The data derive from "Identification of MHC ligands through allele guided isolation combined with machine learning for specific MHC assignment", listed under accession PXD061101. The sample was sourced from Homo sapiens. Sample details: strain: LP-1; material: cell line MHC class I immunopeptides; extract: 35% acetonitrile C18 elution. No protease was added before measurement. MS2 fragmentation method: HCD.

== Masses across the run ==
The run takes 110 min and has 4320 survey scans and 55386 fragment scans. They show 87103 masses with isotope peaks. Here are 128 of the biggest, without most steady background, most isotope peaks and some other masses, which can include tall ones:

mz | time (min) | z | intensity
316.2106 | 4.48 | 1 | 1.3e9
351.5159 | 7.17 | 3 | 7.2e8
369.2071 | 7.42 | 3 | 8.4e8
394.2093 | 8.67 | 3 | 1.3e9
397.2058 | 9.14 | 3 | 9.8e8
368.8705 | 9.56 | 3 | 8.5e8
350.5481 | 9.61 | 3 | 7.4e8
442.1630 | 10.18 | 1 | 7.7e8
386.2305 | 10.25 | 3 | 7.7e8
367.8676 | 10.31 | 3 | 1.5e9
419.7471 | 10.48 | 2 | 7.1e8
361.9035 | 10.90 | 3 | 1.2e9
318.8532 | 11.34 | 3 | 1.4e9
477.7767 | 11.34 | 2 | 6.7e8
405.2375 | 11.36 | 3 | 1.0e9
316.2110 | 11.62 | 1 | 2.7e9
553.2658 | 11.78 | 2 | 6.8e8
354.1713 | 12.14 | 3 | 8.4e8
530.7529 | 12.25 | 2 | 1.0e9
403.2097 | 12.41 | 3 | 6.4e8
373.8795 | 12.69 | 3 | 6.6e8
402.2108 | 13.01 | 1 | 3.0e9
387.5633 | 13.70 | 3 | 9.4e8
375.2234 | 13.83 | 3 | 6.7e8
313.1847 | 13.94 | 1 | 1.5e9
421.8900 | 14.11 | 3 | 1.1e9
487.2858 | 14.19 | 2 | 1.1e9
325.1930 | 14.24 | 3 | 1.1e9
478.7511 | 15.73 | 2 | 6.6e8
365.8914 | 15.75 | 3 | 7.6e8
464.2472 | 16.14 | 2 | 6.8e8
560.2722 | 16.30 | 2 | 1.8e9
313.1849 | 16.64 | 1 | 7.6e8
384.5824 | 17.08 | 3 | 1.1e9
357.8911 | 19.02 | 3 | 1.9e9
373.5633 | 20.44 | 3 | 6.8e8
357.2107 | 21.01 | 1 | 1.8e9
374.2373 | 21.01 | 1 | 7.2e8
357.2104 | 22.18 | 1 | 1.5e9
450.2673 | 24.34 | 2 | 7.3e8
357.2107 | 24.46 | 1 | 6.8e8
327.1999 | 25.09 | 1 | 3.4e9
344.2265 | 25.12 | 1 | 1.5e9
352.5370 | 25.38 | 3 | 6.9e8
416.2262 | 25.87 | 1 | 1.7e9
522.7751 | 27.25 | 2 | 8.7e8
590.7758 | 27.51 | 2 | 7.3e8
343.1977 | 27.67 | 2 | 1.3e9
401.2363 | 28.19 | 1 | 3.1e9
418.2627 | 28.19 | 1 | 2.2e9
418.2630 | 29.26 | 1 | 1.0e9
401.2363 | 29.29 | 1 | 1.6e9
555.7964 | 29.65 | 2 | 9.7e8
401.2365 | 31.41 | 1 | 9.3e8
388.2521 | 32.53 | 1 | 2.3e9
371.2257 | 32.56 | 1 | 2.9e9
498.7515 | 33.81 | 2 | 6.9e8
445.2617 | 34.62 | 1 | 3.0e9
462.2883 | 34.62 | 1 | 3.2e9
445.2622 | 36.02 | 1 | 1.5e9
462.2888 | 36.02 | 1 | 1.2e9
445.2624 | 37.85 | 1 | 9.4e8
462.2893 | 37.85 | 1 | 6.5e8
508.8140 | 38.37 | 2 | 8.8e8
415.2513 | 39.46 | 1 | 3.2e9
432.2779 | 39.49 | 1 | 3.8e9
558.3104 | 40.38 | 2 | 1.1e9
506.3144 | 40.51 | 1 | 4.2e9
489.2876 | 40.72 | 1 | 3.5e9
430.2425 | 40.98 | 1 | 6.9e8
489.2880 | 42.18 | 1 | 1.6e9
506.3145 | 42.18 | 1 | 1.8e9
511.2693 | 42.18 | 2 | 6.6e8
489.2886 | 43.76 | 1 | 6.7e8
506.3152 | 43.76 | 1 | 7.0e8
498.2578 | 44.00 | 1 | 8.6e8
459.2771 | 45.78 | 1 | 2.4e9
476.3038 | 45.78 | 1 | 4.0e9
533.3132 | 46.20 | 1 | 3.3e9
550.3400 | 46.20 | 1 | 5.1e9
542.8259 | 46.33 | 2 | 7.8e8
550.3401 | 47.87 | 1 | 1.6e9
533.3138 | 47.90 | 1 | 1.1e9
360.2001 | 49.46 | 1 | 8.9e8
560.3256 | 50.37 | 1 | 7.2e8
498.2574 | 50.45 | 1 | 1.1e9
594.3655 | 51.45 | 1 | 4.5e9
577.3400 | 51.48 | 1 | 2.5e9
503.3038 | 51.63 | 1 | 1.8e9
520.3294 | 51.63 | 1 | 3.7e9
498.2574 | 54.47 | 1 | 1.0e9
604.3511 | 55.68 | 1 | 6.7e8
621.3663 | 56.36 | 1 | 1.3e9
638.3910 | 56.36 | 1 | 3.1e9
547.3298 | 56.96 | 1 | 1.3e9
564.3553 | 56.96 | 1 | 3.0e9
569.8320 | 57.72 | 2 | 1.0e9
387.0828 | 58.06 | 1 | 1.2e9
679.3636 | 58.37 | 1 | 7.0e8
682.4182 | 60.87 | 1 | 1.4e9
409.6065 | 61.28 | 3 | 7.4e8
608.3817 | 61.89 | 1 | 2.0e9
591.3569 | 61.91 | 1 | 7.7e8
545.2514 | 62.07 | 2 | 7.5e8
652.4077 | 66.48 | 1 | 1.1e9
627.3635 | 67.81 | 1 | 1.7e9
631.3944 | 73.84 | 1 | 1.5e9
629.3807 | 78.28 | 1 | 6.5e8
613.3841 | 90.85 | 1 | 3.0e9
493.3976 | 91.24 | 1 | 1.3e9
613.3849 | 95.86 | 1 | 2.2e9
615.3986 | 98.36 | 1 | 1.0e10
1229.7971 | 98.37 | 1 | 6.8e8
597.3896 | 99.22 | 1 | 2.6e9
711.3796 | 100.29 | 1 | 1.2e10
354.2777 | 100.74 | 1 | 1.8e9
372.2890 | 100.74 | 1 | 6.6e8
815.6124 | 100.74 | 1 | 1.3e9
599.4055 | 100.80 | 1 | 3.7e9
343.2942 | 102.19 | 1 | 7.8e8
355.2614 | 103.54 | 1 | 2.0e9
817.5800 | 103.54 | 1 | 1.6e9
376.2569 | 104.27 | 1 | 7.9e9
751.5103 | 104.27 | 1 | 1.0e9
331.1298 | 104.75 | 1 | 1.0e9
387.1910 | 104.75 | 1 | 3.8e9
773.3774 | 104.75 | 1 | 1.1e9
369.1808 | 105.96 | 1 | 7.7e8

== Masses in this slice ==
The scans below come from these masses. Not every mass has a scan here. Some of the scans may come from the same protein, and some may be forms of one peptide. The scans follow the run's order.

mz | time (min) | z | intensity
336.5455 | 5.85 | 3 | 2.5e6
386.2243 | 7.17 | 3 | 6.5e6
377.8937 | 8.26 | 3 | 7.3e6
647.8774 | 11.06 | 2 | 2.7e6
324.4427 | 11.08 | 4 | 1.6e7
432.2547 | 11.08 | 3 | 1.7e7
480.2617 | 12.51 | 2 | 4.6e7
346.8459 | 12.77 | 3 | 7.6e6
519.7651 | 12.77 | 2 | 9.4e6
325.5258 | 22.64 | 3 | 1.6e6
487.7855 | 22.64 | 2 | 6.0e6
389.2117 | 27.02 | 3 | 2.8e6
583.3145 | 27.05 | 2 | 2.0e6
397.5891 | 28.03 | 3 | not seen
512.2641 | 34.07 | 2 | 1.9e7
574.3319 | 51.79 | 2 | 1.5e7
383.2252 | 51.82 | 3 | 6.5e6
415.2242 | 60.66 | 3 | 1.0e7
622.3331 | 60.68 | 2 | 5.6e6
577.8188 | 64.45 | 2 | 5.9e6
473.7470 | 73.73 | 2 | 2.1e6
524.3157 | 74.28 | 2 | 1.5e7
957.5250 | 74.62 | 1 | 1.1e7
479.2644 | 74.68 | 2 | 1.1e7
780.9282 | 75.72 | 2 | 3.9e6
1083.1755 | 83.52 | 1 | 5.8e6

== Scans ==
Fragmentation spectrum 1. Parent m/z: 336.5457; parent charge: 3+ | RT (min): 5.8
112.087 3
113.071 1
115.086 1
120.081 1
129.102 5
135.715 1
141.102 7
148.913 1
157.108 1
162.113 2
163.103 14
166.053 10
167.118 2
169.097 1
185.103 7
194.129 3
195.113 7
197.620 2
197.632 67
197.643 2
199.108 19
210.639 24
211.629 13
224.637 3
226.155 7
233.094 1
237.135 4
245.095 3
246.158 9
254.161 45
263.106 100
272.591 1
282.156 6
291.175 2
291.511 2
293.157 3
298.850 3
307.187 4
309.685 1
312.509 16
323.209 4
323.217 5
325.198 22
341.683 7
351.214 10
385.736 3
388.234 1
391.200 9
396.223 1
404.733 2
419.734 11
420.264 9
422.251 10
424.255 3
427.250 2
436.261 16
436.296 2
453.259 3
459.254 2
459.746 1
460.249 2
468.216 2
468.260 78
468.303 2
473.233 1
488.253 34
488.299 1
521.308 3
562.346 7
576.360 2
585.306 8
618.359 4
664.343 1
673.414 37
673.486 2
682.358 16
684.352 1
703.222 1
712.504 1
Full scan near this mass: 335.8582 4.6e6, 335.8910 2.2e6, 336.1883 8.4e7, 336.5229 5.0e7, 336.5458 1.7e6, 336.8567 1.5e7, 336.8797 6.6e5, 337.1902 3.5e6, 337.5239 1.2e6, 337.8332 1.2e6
Suggested sequence: no confident match
Seems to contain ions of: APRPPPKPM(+15.99)/3 at m/z 336.19, with y1 166.05, b2 169.10, y2 263.11, b3 325.20, y3 391.20, b4 422.25, y4 488.25, y5 585.31, y6 682.36

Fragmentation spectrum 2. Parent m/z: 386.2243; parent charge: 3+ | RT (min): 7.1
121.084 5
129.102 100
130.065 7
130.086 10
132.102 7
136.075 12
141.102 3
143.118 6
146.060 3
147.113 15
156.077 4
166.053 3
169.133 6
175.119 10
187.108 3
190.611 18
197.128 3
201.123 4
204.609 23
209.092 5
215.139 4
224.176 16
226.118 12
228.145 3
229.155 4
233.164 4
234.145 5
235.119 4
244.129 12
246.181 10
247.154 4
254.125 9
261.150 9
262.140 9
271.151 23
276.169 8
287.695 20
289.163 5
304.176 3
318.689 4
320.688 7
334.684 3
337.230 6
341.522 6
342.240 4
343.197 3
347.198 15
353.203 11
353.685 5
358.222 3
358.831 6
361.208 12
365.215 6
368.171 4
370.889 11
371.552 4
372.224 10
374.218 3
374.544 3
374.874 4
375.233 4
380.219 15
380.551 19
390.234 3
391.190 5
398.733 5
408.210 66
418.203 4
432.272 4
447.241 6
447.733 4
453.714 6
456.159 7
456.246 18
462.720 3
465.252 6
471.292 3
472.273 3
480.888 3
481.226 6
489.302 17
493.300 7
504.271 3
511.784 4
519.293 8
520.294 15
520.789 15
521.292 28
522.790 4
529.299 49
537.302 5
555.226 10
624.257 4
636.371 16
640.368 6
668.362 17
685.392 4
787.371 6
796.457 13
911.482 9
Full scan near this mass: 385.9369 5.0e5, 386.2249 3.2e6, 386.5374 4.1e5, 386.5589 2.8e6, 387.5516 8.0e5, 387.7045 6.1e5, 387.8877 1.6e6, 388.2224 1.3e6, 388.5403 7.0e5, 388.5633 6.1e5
Suggested sequence: NRHLFKDKV (99%)
Source protein: Protein arginine N-methyltransferase 1 (PRMT1, Q99873)
Peak labels: {"b3++": 204.61, "y2-NH3": 229.16, "y2": 246.18, "b2-NH3": 254.13, "b4++": 261.15, "b2": 271.15, "y5++": 318.69, "b5++": 334.68, "y3-H2O": 343.20, "y3": 361.21, "internal-KDK": 372.22, "y6++": 375.23, "prec-H2O+++": 380.22, "prec-NH3+++": 380.55, "b6++": 398.73, "b3": 408.21, "b7-H2O++": 447.24, "b7-NH3++": 447.73, "b7++": 456.25, "y4-H2O": 471.29, "y4-NH3": 472.27, "y4": 489.30, "a4": 493.30, "b4-NH3": 504.27, "b8-NH3++": 511.78, "internal-FKDK": 519.29, "b8++": 520.29, "b4": 521.29, "y5": 636.37, "a5": 640.37, "b5": 668.36, "b6": 796.46, "b7": 911.48}

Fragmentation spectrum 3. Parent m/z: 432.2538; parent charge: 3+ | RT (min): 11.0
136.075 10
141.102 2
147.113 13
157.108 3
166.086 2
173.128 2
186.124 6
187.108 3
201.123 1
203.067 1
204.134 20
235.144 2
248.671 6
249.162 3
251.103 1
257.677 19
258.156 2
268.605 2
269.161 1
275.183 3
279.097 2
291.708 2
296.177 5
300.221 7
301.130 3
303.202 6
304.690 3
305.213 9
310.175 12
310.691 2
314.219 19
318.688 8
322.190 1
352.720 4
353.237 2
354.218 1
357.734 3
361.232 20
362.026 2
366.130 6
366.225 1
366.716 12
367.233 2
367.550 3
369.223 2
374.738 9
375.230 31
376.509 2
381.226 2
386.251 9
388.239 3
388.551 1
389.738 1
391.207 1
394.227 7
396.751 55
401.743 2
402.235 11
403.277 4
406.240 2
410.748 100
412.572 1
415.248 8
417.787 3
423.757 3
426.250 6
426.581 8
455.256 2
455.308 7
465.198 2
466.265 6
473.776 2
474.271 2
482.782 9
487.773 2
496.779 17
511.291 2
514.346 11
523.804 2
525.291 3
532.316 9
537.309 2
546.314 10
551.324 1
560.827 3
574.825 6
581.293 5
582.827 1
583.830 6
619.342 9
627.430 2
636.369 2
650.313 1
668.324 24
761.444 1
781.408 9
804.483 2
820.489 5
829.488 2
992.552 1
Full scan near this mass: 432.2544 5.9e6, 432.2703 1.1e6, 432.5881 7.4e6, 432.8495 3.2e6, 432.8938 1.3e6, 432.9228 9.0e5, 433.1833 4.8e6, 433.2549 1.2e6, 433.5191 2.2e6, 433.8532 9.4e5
Suggested sequence: RTKKLSDYVGK (99%)
Source protein: Cilia- and flagella-associated protein 298 (CFAP298, P57076)
Peak labels: {"immonium Y": 136.08, "y1": 147.11, "y2-H2O": 186.12, "y2-NH3": 187.11, "y2": 204.13, "b4-H2O++": 248.67, "b4-NH3++": 249.16, "b4++": 257.68, "b2": 258.16, "y3": 303.20, "b5-H2O++": 305.21, "b5++": 314.22, "b6++": 357.73, "internal-SDY": 366.13, "b3-NH3": 369.22, "b3": 386.25, "y7++": 391.21, "b7-H2O++": 406.24, "b7++": 415.25, "prec-H2O+++": 426.25, "prec-NH3+++": 426.58, "y8++": 455.26, "internal-SDYV": 465.20, "y4": 466.27, "b8-H2O++": 487.77, "b8++": 496.78, "b4": 514.35, "b9-H2O++": 537.31, "b9++": 546.31, "y10-H2O++": 560.83, "b10++": 574.83, "y5": 581.29, "b5": 627.43, "y6-H2O": 650.31, "y6": 668.32, "y7": 781.41, "b7": 829.49, "b8": 992.55}

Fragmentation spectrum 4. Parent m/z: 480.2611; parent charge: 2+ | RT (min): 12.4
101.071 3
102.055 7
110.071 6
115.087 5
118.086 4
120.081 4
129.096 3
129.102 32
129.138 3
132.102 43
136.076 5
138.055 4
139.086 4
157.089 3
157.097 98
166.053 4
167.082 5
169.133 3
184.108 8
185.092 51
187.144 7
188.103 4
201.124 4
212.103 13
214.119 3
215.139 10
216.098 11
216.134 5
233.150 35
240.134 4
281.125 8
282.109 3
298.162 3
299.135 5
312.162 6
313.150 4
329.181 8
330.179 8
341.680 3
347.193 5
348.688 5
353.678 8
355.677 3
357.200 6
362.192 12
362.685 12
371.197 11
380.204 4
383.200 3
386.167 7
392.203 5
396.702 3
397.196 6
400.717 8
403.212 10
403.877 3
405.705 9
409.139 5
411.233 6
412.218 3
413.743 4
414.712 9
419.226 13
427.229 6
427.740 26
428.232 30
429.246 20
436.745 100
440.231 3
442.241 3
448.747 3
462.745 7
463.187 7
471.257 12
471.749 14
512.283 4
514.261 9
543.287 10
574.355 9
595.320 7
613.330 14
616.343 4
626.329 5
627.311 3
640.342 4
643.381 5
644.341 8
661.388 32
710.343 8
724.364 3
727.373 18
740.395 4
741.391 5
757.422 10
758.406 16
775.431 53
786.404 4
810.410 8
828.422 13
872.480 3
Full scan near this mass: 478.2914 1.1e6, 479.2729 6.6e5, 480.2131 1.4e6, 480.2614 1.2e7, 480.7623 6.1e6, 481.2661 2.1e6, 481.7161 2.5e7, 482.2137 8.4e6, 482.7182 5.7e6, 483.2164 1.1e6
Suggested sequence: SPNSKVNTL (99%)
Source protein: Trifunctional enzyme subunit alpha, mitochondrial (HADHA, P40939)
Peak labels: {"y1": 132.10, "a2": 157.10, "b2-H2O": 167.08, "internal-PN-CO": 184.11, "b2": 185.09, "internal-NT-CO": 188.10, "internal-PN": 212.10, "internal-VN": 214.12, "y2-H2O": 215.14, "internal-NT": 216.10, "internal-SK": 216.13, "y2": 233.15, "b3-H2O": 281.13, "b3-NH3": 282.11, "b6-H2O++": 298.16, "b3": 299.14, "y3-H2O": 329.18, "internal-NSK": 330.18, "y3": 347.19, "b7-NH3++": 355.68, "b4": 386.17, "b8-H2O++": 405.71, "b8++": 414.71, "internal-PNSK": 427.23, "y8-H2O++": 427.74, "y8-NH3++": 428.23, "internal-NSKV": 429.25, "y8++": 436.75, "prec-H2O++": 471.26, "prec-NH3++": 471.75, "b5": 514.26, "y5": 574.36, "b6-H2O": 595.32, "b6": 613.33, "internal-PNSKVN": 640.34, "y6-H2O": 643.38, "y6": 661.39, "b7-NH3": 710.34, "b7": 727.37, "y7-H2O": 757.42, "y7-NH3": 758.41, "y7": 775.43, "b8-H2O": 810.41, "b8": 828.42, "y8": 872.48}

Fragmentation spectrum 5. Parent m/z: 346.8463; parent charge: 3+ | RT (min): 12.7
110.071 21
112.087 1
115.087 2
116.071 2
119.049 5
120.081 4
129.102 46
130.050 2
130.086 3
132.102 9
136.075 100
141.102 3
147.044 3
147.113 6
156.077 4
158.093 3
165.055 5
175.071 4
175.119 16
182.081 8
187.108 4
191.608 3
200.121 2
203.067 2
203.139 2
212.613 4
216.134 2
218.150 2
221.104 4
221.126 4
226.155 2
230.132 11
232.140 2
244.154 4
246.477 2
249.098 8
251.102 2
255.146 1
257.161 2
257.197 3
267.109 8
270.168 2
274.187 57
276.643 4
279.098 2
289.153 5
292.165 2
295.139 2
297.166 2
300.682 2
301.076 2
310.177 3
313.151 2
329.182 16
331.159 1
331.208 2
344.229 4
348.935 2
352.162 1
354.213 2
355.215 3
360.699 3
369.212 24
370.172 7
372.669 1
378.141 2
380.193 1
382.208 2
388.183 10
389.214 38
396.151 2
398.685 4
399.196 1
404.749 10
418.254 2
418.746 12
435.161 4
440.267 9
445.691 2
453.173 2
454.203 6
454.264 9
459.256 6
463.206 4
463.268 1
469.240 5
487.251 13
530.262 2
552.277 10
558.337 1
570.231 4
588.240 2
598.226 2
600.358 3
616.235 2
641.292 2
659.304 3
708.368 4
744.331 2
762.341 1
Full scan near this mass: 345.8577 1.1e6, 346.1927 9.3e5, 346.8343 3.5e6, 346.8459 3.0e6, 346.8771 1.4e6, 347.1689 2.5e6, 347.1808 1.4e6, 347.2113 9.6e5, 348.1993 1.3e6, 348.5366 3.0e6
Suggested sequence: DSKGVYDVR (99%)
Source protein: Nucleolar pre-ribosomal-associated protein 1 (URB1, O60287)
Peak labels: {"immonium R-NH3": 112.09, "immonium Y": 136.08, "y1-NH3": 158.09, "a2": 175.07, "y1": 175.12, "b2": 203.07, "internal-SK": 216.13, "internal-YD-CO": 251.10, "y2-NH3": 257.16, "y2": 274.19, "y4++": 276.64, "internal-YD": 279.10, "b3-H2O": 313.15, "b3": 331.16, "b4-H2O": 370.17, "b4": 388.18, "y3": 389.21, "a5": 459.26, "b5-H2O": 469.24, "b5": 487.25, "y4": 552.28, "y6": 708.37}

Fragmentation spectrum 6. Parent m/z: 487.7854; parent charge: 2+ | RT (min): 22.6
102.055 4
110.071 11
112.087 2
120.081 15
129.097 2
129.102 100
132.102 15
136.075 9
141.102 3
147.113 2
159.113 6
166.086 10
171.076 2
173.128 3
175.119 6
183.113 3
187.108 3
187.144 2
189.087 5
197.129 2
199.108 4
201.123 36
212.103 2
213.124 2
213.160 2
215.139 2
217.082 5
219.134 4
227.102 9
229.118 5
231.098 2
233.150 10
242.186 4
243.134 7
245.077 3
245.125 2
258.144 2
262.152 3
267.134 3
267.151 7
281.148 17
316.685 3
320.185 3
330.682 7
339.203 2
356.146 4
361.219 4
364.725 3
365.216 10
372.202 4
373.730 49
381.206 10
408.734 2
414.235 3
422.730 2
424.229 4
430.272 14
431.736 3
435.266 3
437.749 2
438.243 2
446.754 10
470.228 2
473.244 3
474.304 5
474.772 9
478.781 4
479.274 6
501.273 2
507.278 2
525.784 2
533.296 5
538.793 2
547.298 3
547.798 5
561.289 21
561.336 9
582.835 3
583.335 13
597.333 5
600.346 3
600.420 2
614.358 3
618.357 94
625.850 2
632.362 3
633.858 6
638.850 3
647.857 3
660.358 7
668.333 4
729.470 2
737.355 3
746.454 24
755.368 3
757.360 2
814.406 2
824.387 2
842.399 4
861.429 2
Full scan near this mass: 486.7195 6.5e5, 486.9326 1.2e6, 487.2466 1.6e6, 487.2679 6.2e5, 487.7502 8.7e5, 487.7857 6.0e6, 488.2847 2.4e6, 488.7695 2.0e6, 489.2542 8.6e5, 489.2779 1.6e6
Suggested sequence: DLKGSLVSR (99%)
Source protein: Phosphatidylinositol 5-phosphate 4-kinase type-2 gamma (PIP4K2C, Q8TBX8)
Peak labels: {"immonium R-NH3": 112.09, "y1": 175.12, "b4-NH3++": 199.11, "a2": 201.12, "b2": 229.12, "y2-NH3": 245.13, "internal-GSL": 258.14, "y2": 262.15, "b3-H2O": 339.20, "y3": 361.22, "y7-H2O++": 364.73, "y7-NH3++": 365.22, "y7++": 373.73, "b4": 414.24, "y8++": 430.27, "y4": 474.30, "prec-H2O++": 478.78, "prec-NH3++": 479.27, "b5": 501.27, "y5": 561.34, "y6-H2O": 600.35, "y6": 618.36, "y7": 746.45}

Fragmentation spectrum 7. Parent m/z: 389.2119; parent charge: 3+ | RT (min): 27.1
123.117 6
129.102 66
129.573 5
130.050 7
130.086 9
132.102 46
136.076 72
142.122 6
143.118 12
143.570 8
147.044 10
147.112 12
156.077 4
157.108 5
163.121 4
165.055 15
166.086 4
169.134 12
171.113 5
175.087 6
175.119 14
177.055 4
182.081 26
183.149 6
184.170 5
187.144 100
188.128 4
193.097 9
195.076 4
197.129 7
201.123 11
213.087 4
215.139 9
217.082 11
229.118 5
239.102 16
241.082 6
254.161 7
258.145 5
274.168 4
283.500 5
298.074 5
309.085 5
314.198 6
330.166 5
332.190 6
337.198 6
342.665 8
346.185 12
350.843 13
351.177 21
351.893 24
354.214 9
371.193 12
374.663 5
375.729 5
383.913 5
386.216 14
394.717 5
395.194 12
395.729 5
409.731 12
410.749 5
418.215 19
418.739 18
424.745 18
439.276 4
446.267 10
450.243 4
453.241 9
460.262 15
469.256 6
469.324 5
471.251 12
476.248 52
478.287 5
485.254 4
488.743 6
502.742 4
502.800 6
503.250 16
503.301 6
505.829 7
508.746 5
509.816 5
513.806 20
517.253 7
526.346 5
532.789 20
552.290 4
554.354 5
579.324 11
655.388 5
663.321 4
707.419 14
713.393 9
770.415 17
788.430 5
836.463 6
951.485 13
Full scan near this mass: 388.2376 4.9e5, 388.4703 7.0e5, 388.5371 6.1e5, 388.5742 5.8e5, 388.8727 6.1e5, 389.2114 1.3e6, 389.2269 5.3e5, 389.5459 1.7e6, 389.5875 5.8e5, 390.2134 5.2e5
Suggested sequence: TIDEKRLAGY (99%)
Source protein: Integrator complex subunit 8 (INTS8, Q75QN2)
Peak labels: {"immonium Y": 136.08, "y1": 182.08, "a2": 187.14, "b2-H2O": 197.13, "b2": 215.14, "y2": 239.10, "b3": 330.17, "y6++": 354.21, "y7-H2O++": 409.73, "y7++": 418.74, "internal-KRLA": 469.32, "y8++": 476.25, "y9++": 532.79, "y5": 579.32, "y6": 707.42, "y7": 836.46, "y8": 951.49}

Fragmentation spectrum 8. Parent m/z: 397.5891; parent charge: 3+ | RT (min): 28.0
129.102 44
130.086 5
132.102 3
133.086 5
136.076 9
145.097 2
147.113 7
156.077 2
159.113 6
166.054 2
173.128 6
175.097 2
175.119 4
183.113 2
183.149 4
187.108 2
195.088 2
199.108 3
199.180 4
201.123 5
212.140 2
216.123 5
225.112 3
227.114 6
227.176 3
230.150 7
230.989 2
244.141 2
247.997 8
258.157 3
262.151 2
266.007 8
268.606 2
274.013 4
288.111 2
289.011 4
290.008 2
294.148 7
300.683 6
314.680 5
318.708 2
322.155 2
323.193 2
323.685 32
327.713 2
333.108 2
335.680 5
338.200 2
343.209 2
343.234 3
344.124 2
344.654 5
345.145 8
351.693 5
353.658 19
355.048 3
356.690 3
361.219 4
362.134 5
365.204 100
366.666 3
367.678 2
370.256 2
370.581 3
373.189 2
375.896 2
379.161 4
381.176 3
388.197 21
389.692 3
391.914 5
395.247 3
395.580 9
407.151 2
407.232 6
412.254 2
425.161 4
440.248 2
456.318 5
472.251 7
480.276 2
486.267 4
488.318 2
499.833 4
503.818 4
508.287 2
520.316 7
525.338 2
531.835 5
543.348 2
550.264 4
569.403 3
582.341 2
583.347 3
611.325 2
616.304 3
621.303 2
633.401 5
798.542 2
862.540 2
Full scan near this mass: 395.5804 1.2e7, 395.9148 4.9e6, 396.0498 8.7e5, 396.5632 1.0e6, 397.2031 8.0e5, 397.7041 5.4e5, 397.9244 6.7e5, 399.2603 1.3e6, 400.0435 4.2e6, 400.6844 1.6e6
Suggested sequence: KSLTKLLIM(+15.99)K (90%)
Source protein: Nucleolar pre-ribosomal-associated protein 1 (URB1, O60287)
Peak labels: {"y1-H2O": 129.10, "y1-NH3": 130.09, "y1": 147.11, "b2-NH3": 199.11, "y2-CH4SO": 230.15, "y2": 294.15, "b6-NH3++": 327.71, "y3-CH4SO": 343.23, "prec-NH3+++": 391.91, "y3": 407.23, "b4-H2O": 412.25, "y4-CH4SO": 456.32, "y8++": 488.32, "y9-CH4SO++": 499.83, "y4": 520.32, "y9++": 531.84, "y5-CH4SO": 569.40, "y5": 633.40, "y7-CH4SO": 798.54, "y7": 862.54}

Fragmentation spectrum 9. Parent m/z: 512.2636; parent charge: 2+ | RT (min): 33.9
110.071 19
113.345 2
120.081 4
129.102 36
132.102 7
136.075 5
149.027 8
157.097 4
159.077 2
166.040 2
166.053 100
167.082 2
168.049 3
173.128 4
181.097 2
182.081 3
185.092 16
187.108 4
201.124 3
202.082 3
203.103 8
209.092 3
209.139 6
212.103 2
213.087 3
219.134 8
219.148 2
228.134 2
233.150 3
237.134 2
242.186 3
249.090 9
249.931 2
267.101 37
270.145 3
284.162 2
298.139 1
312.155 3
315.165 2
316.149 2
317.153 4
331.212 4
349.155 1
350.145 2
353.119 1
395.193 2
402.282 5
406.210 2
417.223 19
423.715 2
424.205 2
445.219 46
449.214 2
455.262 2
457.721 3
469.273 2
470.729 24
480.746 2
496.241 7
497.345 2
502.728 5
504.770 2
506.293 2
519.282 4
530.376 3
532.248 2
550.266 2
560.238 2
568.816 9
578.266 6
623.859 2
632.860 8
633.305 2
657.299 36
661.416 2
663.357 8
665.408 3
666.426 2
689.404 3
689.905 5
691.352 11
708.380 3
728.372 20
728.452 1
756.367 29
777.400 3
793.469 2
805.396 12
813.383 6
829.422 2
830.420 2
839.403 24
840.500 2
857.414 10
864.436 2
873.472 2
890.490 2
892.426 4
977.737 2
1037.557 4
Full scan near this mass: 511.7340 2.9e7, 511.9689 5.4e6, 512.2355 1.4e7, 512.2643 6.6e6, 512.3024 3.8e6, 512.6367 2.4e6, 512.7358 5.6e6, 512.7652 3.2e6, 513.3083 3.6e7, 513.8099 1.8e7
Suggested sequence: no peptide assigned

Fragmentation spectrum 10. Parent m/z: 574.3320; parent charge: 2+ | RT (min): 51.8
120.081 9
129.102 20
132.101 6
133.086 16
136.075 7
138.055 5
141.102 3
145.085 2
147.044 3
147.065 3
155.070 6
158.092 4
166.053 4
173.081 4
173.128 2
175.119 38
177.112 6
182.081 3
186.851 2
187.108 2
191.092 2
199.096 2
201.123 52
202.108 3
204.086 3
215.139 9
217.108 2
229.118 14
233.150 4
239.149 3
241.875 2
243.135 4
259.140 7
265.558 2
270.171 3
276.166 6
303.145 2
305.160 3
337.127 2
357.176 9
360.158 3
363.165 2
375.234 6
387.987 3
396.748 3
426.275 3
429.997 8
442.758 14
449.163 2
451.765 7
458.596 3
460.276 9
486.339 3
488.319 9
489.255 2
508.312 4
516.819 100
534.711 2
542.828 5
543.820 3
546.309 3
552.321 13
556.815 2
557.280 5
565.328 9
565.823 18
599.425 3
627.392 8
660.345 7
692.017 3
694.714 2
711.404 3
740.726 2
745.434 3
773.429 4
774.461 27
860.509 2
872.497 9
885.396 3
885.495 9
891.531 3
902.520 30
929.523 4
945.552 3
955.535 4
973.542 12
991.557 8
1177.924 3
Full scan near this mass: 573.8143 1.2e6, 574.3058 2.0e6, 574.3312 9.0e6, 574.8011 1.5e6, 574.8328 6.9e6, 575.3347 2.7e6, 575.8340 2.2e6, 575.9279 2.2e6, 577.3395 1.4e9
Suggested sequence: DIQFRLVTR (99%)
Source protein: Trifunctional enzyme subunit alpha, mitochondrial (HADHA, P40939)
Peak labels: {"immonium F": 120.08, "y1-NH3": 158.09, "y1": 175.12, "a2": 201.12, "b2": 229.12, "y2-NH3": 259.14, "y2": 276.17, "b3": 357.18, "y3": 375.23, "y7-NH3++": 451.77, "y7++": 460.28, "y4": 488.32, "y8++": 516.82, "prec-H2O++": 565.33, "prec-NH3++": 565.82, "y5-NH3": 627.39, "b5": 660.35, "a6": 745.43, "b6": 773.43, "y6-NH3": 774.46, "b7": 872.50, "y7-NH3": 902.52, "a8": 945.55, "b8-H2O": 955.54, "b8": 973.54}

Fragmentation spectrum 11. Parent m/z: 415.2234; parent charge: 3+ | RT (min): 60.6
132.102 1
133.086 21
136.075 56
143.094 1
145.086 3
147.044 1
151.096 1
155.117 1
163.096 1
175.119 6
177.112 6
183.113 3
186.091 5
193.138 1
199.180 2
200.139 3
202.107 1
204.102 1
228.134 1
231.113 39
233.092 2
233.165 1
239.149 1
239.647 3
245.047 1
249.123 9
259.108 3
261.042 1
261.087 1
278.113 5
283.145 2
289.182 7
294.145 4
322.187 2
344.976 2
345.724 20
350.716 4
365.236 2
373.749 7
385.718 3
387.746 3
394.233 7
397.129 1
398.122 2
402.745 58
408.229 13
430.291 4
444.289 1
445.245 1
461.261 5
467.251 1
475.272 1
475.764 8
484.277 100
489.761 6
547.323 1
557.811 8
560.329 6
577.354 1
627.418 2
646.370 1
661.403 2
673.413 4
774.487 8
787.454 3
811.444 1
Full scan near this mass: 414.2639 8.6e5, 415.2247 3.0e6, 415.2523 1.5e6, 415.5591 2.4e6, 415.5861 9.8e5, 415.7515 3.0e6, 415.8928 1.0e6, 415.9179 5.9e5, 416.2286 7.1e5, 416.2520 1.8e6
Suggested sequence: EFYNLVRFR (99%)
Source protein: Squalene synthase (FDFT1, P37268)
Peak labels: {"immonium Y": 136.08, "y1": 175.12, "internal-NL-CO": 200.14, "internal-NL": 228.13, "y3++": 239.65, "a2": 249.12, "b2-H2O": 259.11, "internal-YN": 278.11, "y4++": 289.18, "y2": 322.19, "y5++": 345.72, "y6-NH3++": 394.23, "y6++": 402.75, "y3-NH3": 461.26, "y7-NH3++": 475.76, "y7++": 484.28, "y8++": 557.81, "y4-NH3": 560.33, "y4": 577.35, "y5-NH3": 673.41, "y6-NH3": 787.45}

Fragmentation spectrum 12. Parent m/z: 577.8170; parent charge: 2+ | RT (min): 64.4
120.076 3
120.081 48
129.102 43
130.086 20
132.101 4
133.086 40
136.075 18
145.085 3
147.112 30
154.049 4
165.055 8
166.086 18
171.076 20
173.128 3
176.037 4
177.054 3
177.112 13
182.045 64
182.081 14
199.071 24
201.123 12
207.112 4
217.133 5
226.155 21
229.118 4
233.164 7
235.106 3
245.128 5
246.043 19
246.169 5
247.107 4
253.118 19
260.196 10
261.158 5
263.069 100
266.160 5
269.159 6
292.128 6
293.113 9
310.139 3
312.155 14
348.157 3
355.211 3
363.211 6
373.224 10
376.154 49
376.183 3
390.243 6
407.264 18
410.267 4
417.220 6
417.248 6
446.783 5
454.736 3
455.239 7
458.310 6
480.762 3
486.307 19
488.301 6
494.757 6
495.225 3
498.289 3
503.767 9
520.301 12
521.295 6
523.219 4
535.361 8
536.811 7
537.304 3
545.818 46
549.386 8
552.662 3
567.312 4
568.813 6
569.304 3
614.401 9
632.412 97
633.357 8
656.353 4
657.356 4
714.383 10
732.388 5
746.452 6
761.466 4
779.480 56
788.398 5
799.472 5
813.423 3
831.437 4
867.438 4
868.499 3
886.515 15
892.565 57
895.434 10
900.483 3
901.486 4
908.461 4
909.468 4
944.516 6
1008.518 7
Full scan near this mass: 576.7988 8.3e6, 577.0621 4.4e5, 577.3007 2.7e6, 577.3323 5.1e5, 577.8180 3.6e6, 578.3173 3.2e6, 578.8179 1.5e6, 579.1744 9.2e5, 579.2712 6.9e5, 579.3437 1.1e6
Suggested sequence: DM(+15.99)LFPKFLK (99%)
Source protein: RUS family member 1 (RUSF1, Q96GQ5)
Peak labels: {"immonium F": 120.08, "y1-H2O": 129.10, "y1-NH3": 130.09, "y1": 147.11, "b2-CH4SO": 199.07, "internal-FP-CO": 217.13, "internal-PK": 226.16, "internal-LF-CO": 233.16, "internal-FP": 245.13, "y2": 260.20, "internal-LF": 261.16, "b2": 263.07, "b3-CH4SO": 312.16, "a3": 348.16, "internal-FPK": 373.22, "b3": 376.15, "y6++": 390.24, "y3": 407.26, "y7++": 446.78, "internal-LFPK": 486.31, "y8-CH4SO++": 488.30, "a4": 495.23, "y8++": 520.30, "b4": 523.22, "y4": 535.36, "prec-CH4SO++": 545.82, "prec-H2O++": 568.81, "prec-NH3++": 569.30, "y5": 632.41, "y6": 779.48, "b7-CH4SO": 831.44, "a7": 867.44, "y7": 892.57, "b7": 895.43, "b8-CH4SO": 944.52, "b8": 1008.52}

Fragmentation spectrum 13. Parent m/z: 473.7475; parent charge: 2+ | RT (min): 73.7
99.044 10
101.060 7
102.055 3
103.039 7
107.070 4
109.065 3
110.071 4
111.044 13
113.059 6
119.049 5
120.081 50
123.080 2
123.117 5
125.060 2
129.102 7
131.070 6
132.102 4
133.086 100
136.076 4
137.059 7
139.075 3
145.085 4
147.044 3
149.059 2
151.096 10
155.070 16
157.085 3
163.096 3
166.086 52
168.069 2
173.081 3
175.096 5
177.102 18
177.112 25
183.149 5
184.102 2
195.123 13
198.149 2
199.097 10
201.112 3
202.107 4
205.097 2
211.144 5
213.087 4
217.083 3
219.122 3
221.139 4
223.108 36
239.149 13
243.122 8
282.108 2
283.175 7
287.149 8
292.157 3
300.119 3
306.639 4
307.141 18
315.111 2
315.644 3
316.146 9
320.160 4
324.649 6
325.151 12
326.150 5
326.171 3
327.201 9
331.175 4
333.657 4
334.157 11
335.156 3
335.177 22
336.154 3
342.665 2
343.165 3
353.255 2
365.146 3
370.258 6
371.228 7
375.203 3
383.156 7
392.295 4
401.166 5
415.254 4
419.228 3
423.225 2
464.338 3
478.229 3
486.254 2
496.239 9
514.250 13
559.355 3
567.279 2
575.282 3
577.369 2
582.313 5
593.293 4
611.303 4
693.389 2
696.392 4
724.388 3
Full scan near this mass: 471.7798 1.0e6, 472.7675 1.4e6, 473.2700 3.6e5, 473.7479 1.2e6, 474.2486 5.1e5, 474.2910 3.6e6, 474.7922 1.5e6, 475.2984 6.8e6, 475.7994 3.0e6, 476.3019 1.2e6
Suggested sequence: LPDSTPLGF (99%)
Source protein: Nestin (NES, P48681)
Peak labels: {"immonium F": 120.08, "y1": 166.09, "a2": 183.15, "y2-H2O": 205.10, "b2": 211.14, "y2": 223.11, "internal-PDS-H2O": 282.11, "internal-PDS": 300.12, "b3": 326.17, "internal-PDST": 401.17, "a5": 486.25, "b5-H2O": 496.24, "b5": 514.25, "b6-H2O": 593.29, "b6": 611.30, "a7": 696.39, "b7": 724.39}

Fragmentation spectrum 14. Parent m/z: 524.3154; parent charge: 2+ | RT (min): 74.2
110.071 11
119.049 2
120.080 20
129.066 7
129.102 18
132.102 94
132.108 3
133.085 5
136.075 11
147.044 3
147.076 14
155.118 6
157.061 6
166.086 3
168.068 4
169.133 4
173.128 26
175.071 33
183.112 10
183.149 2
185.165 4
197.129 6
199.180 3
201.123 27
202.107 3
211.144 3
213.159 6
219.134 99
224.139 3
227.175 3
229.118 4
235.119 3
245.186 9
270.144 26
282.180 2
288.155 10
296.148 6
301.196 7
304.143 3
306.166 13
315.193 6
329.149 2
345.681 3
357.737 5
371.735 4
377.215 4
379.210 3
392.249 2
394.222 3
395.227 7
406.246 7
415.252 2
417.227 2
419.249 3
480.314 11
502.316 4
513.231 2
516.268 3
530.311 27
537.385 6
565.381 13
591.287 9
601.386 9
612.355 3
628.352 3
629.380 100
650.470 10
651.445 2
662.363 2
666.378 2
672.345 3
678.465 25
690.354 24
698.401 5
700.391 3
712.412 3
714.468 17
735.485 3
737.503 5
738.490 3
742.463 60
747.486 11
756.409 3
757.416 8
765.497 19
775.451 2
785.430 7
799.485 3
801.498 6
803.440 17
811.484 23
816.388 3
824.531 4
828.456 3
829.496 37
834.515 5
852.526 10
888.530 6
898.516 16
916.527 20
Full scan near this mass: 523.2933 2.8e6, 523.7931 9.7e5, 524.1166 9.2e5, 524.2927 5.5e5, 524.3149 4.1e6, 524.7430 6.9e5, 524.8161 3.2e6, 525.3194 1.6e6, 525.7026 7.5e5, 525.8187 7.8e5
Suggested sequence: M(+15.99)RLLVLSSL (99%)
Source protein: Protein GPR15LG (GPR15LG, Q6UWK7)
Peak labels: {"y1": 132.10, "internal-SS-CO": 147.08, "internal-SS-H2O": 157.06, "internal-SS": 175.07, "internal-LV-CO": 185.17, "internal-LL-CO": 199.18, "y2-H2O": 201.12, "internal-LV": 213.16, "y2": 219.13, "internal-LL": 227.18, "y3-H2O": 288.16, "b2": 304.14, "y3": 306.17, "b5++": 315.19, "b6++": 371.74, "b7-H2O++": 406.25, "b7++": 415.25, "b3": 417.23, "y4": 419.25, "a4": 502.32, "b4": 530.31, "b5-CH4SO": 565.38, "a5": 601.39, "b5-NH3": 612.36, "b5": 629.38, "b6-CH4SO": 678.47, "a6": 714.47, "b6": 742.46, "b7-CH4SO": 765.50, "a7": 801.50, "b7-H2O": 811.48, "b7": 829.50, "b8-CH4SO": 852.53, "a8": 888.53, "b8-H2O": 898.52, "b8": 916.53}

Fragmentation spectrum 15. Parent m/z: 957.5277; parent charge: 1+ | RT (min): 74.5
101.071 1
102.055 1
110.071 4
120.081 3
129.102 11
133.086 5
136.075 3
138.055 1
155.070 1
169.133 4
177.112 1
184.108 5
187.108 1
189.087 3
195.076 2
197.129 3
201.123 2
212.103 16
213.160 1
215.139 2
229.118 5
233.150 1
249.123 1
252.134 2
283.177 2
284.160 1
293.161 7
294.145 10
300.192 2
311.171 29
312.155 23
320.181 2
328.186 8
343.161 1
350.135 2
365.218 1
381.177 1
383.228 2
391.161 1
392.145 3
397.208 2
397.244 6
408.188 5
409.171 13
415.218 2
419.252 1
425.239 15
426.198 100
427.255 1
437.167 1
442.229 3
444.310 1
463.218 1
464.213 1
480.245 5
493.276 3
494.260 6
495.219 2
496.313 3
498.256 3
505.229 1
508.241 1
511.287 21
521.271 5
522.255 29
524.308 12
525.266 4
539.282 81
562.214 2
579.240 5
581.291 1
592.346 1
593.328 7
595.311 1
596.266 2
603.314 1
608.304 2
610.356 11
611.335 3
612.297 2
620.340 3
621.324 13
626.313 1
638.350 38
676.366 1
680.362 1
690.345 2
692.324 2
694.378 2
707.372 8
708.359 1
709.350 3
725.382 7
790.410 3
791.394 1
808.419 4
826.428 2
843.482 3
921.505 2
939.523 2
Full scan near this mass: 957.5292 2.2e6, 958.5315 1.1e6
Suggested sequence: NPVDIVSTL (99%)
Source protein: Histone acetyltransferase KAT7 (KAT7, O95251)
Peak labels: {"internal-PV-CO": 169.13, "a2": 184.11, "internal-VS": 187.11, "internal-ST": 189.09, "internal-PV": 197.13, "internal-DI-CO": 201.12, "b2": 212.10, "internal-IV": 213.16, "y2-H2O": 215.14, "internal-DI": 229.12, "y2": 233.15, "a3": 283.18, "internal-IVS": 300.19, "b3": 311.17, "internal-PVD": 312.16, "y3": 320.18, "internal-VDI": 328.19, "b4-H2O": 408.19, "b4-NH3": 409.17, "internal-DIVS": 415.22, "y4": 419.25, "internal-PVDI": 425.24, "b4": 426.20, "internal-VDIV": 427.26, "a5": 511.29, "b5-H2O": 521.27, "b5-NH3": 522.26, "internal-PVDIV": 524.31, "b5": 539.28, "a6": 610.36, "internal-PVDIVS": 611.34, "b6-H2O": 620.34, "b6-NH3": 621.32, "b6": 638.35, "b7-H2O": 707.37, "b7-NH3": 708.36, "b7": 725.38, "b8-H2O": 808.42, "b8": 826.43, "y8": 843.48}

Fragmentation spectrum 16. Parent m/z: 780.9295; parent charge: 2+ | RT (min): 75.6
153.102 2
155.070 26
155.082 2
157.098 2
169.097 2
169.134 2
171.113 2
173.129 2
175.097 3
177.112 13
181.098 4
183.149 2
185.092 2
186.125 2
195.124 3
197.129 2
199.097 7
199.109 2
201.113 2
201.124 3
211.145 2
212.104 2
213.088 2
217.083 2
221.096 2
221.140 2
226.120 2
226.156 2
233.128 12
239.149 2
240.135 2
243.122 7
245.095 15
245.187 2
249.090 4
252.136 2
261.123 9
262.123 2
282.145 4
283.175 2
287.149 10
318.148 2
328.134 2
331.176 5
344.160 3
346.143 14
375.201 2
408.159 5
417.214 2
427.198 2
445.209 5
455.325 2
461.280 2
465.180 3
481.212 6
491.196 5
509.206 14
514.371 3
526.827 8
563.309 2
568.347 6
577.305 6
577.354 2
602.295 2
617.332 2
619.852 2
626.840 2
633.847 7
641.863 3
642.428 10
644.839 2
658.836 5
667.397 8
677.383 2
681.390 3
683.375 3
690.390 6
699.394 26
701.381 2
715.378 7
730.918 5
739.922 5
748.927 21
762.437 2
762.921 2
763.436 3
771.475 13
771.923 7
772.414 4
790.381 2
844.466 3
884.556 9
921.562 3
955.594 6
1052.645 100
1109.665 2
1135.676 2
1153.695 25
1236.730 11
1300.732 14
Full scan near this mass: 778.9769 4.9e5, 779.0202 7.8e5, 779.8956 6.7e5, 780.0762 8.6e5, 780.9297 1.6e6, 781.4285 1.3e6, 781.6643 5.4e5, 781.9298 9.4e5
Suggested sequence: YPM(+15.99)TPAIEQRLIL (99%)
Source protein: DDB1- and CUL4-associated factor 1 (DCAF1, Q9Y4B6)
Peak labels: {"internal-PA": 169.10, "internal-TP-CO": 171.11, "internal-TP-H2O": 181.10, "internal-TP": 199.11, "internal-M(+15.99)T-CO": 221.10, "a2": 233.13, "internal-PM(+15.99)": 245.10, "y2": 245.19, "internal-M(+15.99)T": 249.09, "b2": 261.12, "internal-PM(+15.99)T-H2O": 328.13, "b3-CH4SO": 344.16, "internal-PM(+15.99)T": 346.14, "b3": 408.16, "b4-CH4SO": 445.21, "a4": 481.21, "b4-H2O": 491.20, "b4": 509.21, "y4": 514.37, "y9++": 526.83, "y10-H2O++": 568.35, "y10++": 577.35, "b10++": 602.30, "y11-H2O++": 641.86, "y5": 642.43, "b11++": 658.84, "y12-CH4SO++": 667.40, "y12-H2O++": 690.39, "y12++": 699.39, "b12++": 715.38, "prec-CH4SO++": 748.93, "y6": 771.48, "prec-H2O++": 771.92, "prec-NH3++": 772.41, "b7": 790.38, "y7": 884.56, "y8": 955.59, "y9": 1052.65, "y10-H2O": 1135.68, "y10": 1153.70, "y11-CH4SO": 1236.73, "y11": 1300.73}

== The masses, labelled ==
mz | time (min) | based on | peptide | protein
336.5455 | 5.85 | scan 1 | unassigned | -
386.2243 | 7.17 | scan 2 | NRHLFKDKV | PRMT1
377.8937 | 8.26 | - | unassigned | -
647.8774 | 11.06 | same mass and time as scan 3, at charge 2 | RTKKLSDYVGK | CFAP298
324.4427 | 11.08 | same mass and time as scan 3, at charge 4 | RTKKLSDYVGK | CFAP298
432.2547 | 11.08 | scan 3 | RTKKLSDYVGK | CFAP298
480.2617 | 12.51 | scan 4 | SPNSKVNTL | HADHA
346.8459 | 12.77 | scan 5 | DSKGVYDVR | URB1
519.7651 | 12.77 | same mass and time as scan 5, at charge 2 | DSKGVYDVR | URB1
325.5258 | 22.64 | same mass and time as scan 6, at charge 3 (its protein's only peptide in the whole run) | DLKGSLVSR | PIP4K2C (rests on one peptide)
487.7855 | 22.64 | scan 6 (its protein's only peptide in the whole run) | DLKGSLVSR | PIP4K2C (rests on one peptide)
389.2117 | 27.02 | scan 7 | TIDEKRLAGY | INTS8
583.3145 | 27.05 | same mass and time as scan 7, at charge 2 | TIDEKRLAGY | INTS8
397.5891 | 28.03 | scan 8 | KSLTKLLIM(+15.99)K | URB1
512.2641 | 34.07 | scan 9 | unassigned | -
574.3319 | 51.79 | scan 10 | DIQFRLVTR | HADHA
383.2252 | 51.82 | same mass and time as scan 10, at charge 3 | DIQFRLVTR | HADHA
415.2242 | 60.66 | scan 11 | EFYNLVRFR | FDFT1
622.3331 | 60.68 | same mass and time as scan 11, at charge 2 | EFYNLVRFR | FDFT1
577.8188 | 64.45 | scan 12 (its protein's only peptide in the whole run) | DM(+15.99)LFPKFLK | RUSF1 (rests on one peptide)
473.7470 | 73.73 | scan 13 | LPDSTPLGF | NES
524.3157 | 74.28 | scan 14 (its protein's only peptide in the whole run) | M(+15.99)RLLVLSSL | GPR15LG (rests on one peptide)
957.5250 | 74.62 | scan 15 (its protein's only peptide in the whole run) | NPVDIVSTL | KAT7 (rests on one peptide)
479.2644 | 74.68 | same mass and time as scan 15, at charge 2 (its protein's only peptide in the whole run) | NPVDIVSTL | KAT7 (rests on one peptide)
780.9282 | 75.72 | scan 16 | YPM(+15.99)TPAIEQRLIL | DCAF1
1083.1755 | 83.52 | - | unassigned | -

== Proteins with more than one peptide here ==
- Scans 4 and 10: 2 peptides of Trifunctional enzyme subunit alpha, mitochondrial (HADHA, P40939). These scans cover residues 56-64 and 672-680 of its 763 residues.
- Scans 5 and 8: 2 peptides of Nucleolar pre-ribosomal-associated protein 1 (URB1, O60287). These scans cover residues 187-195 and 654-663 of its 2271 residues.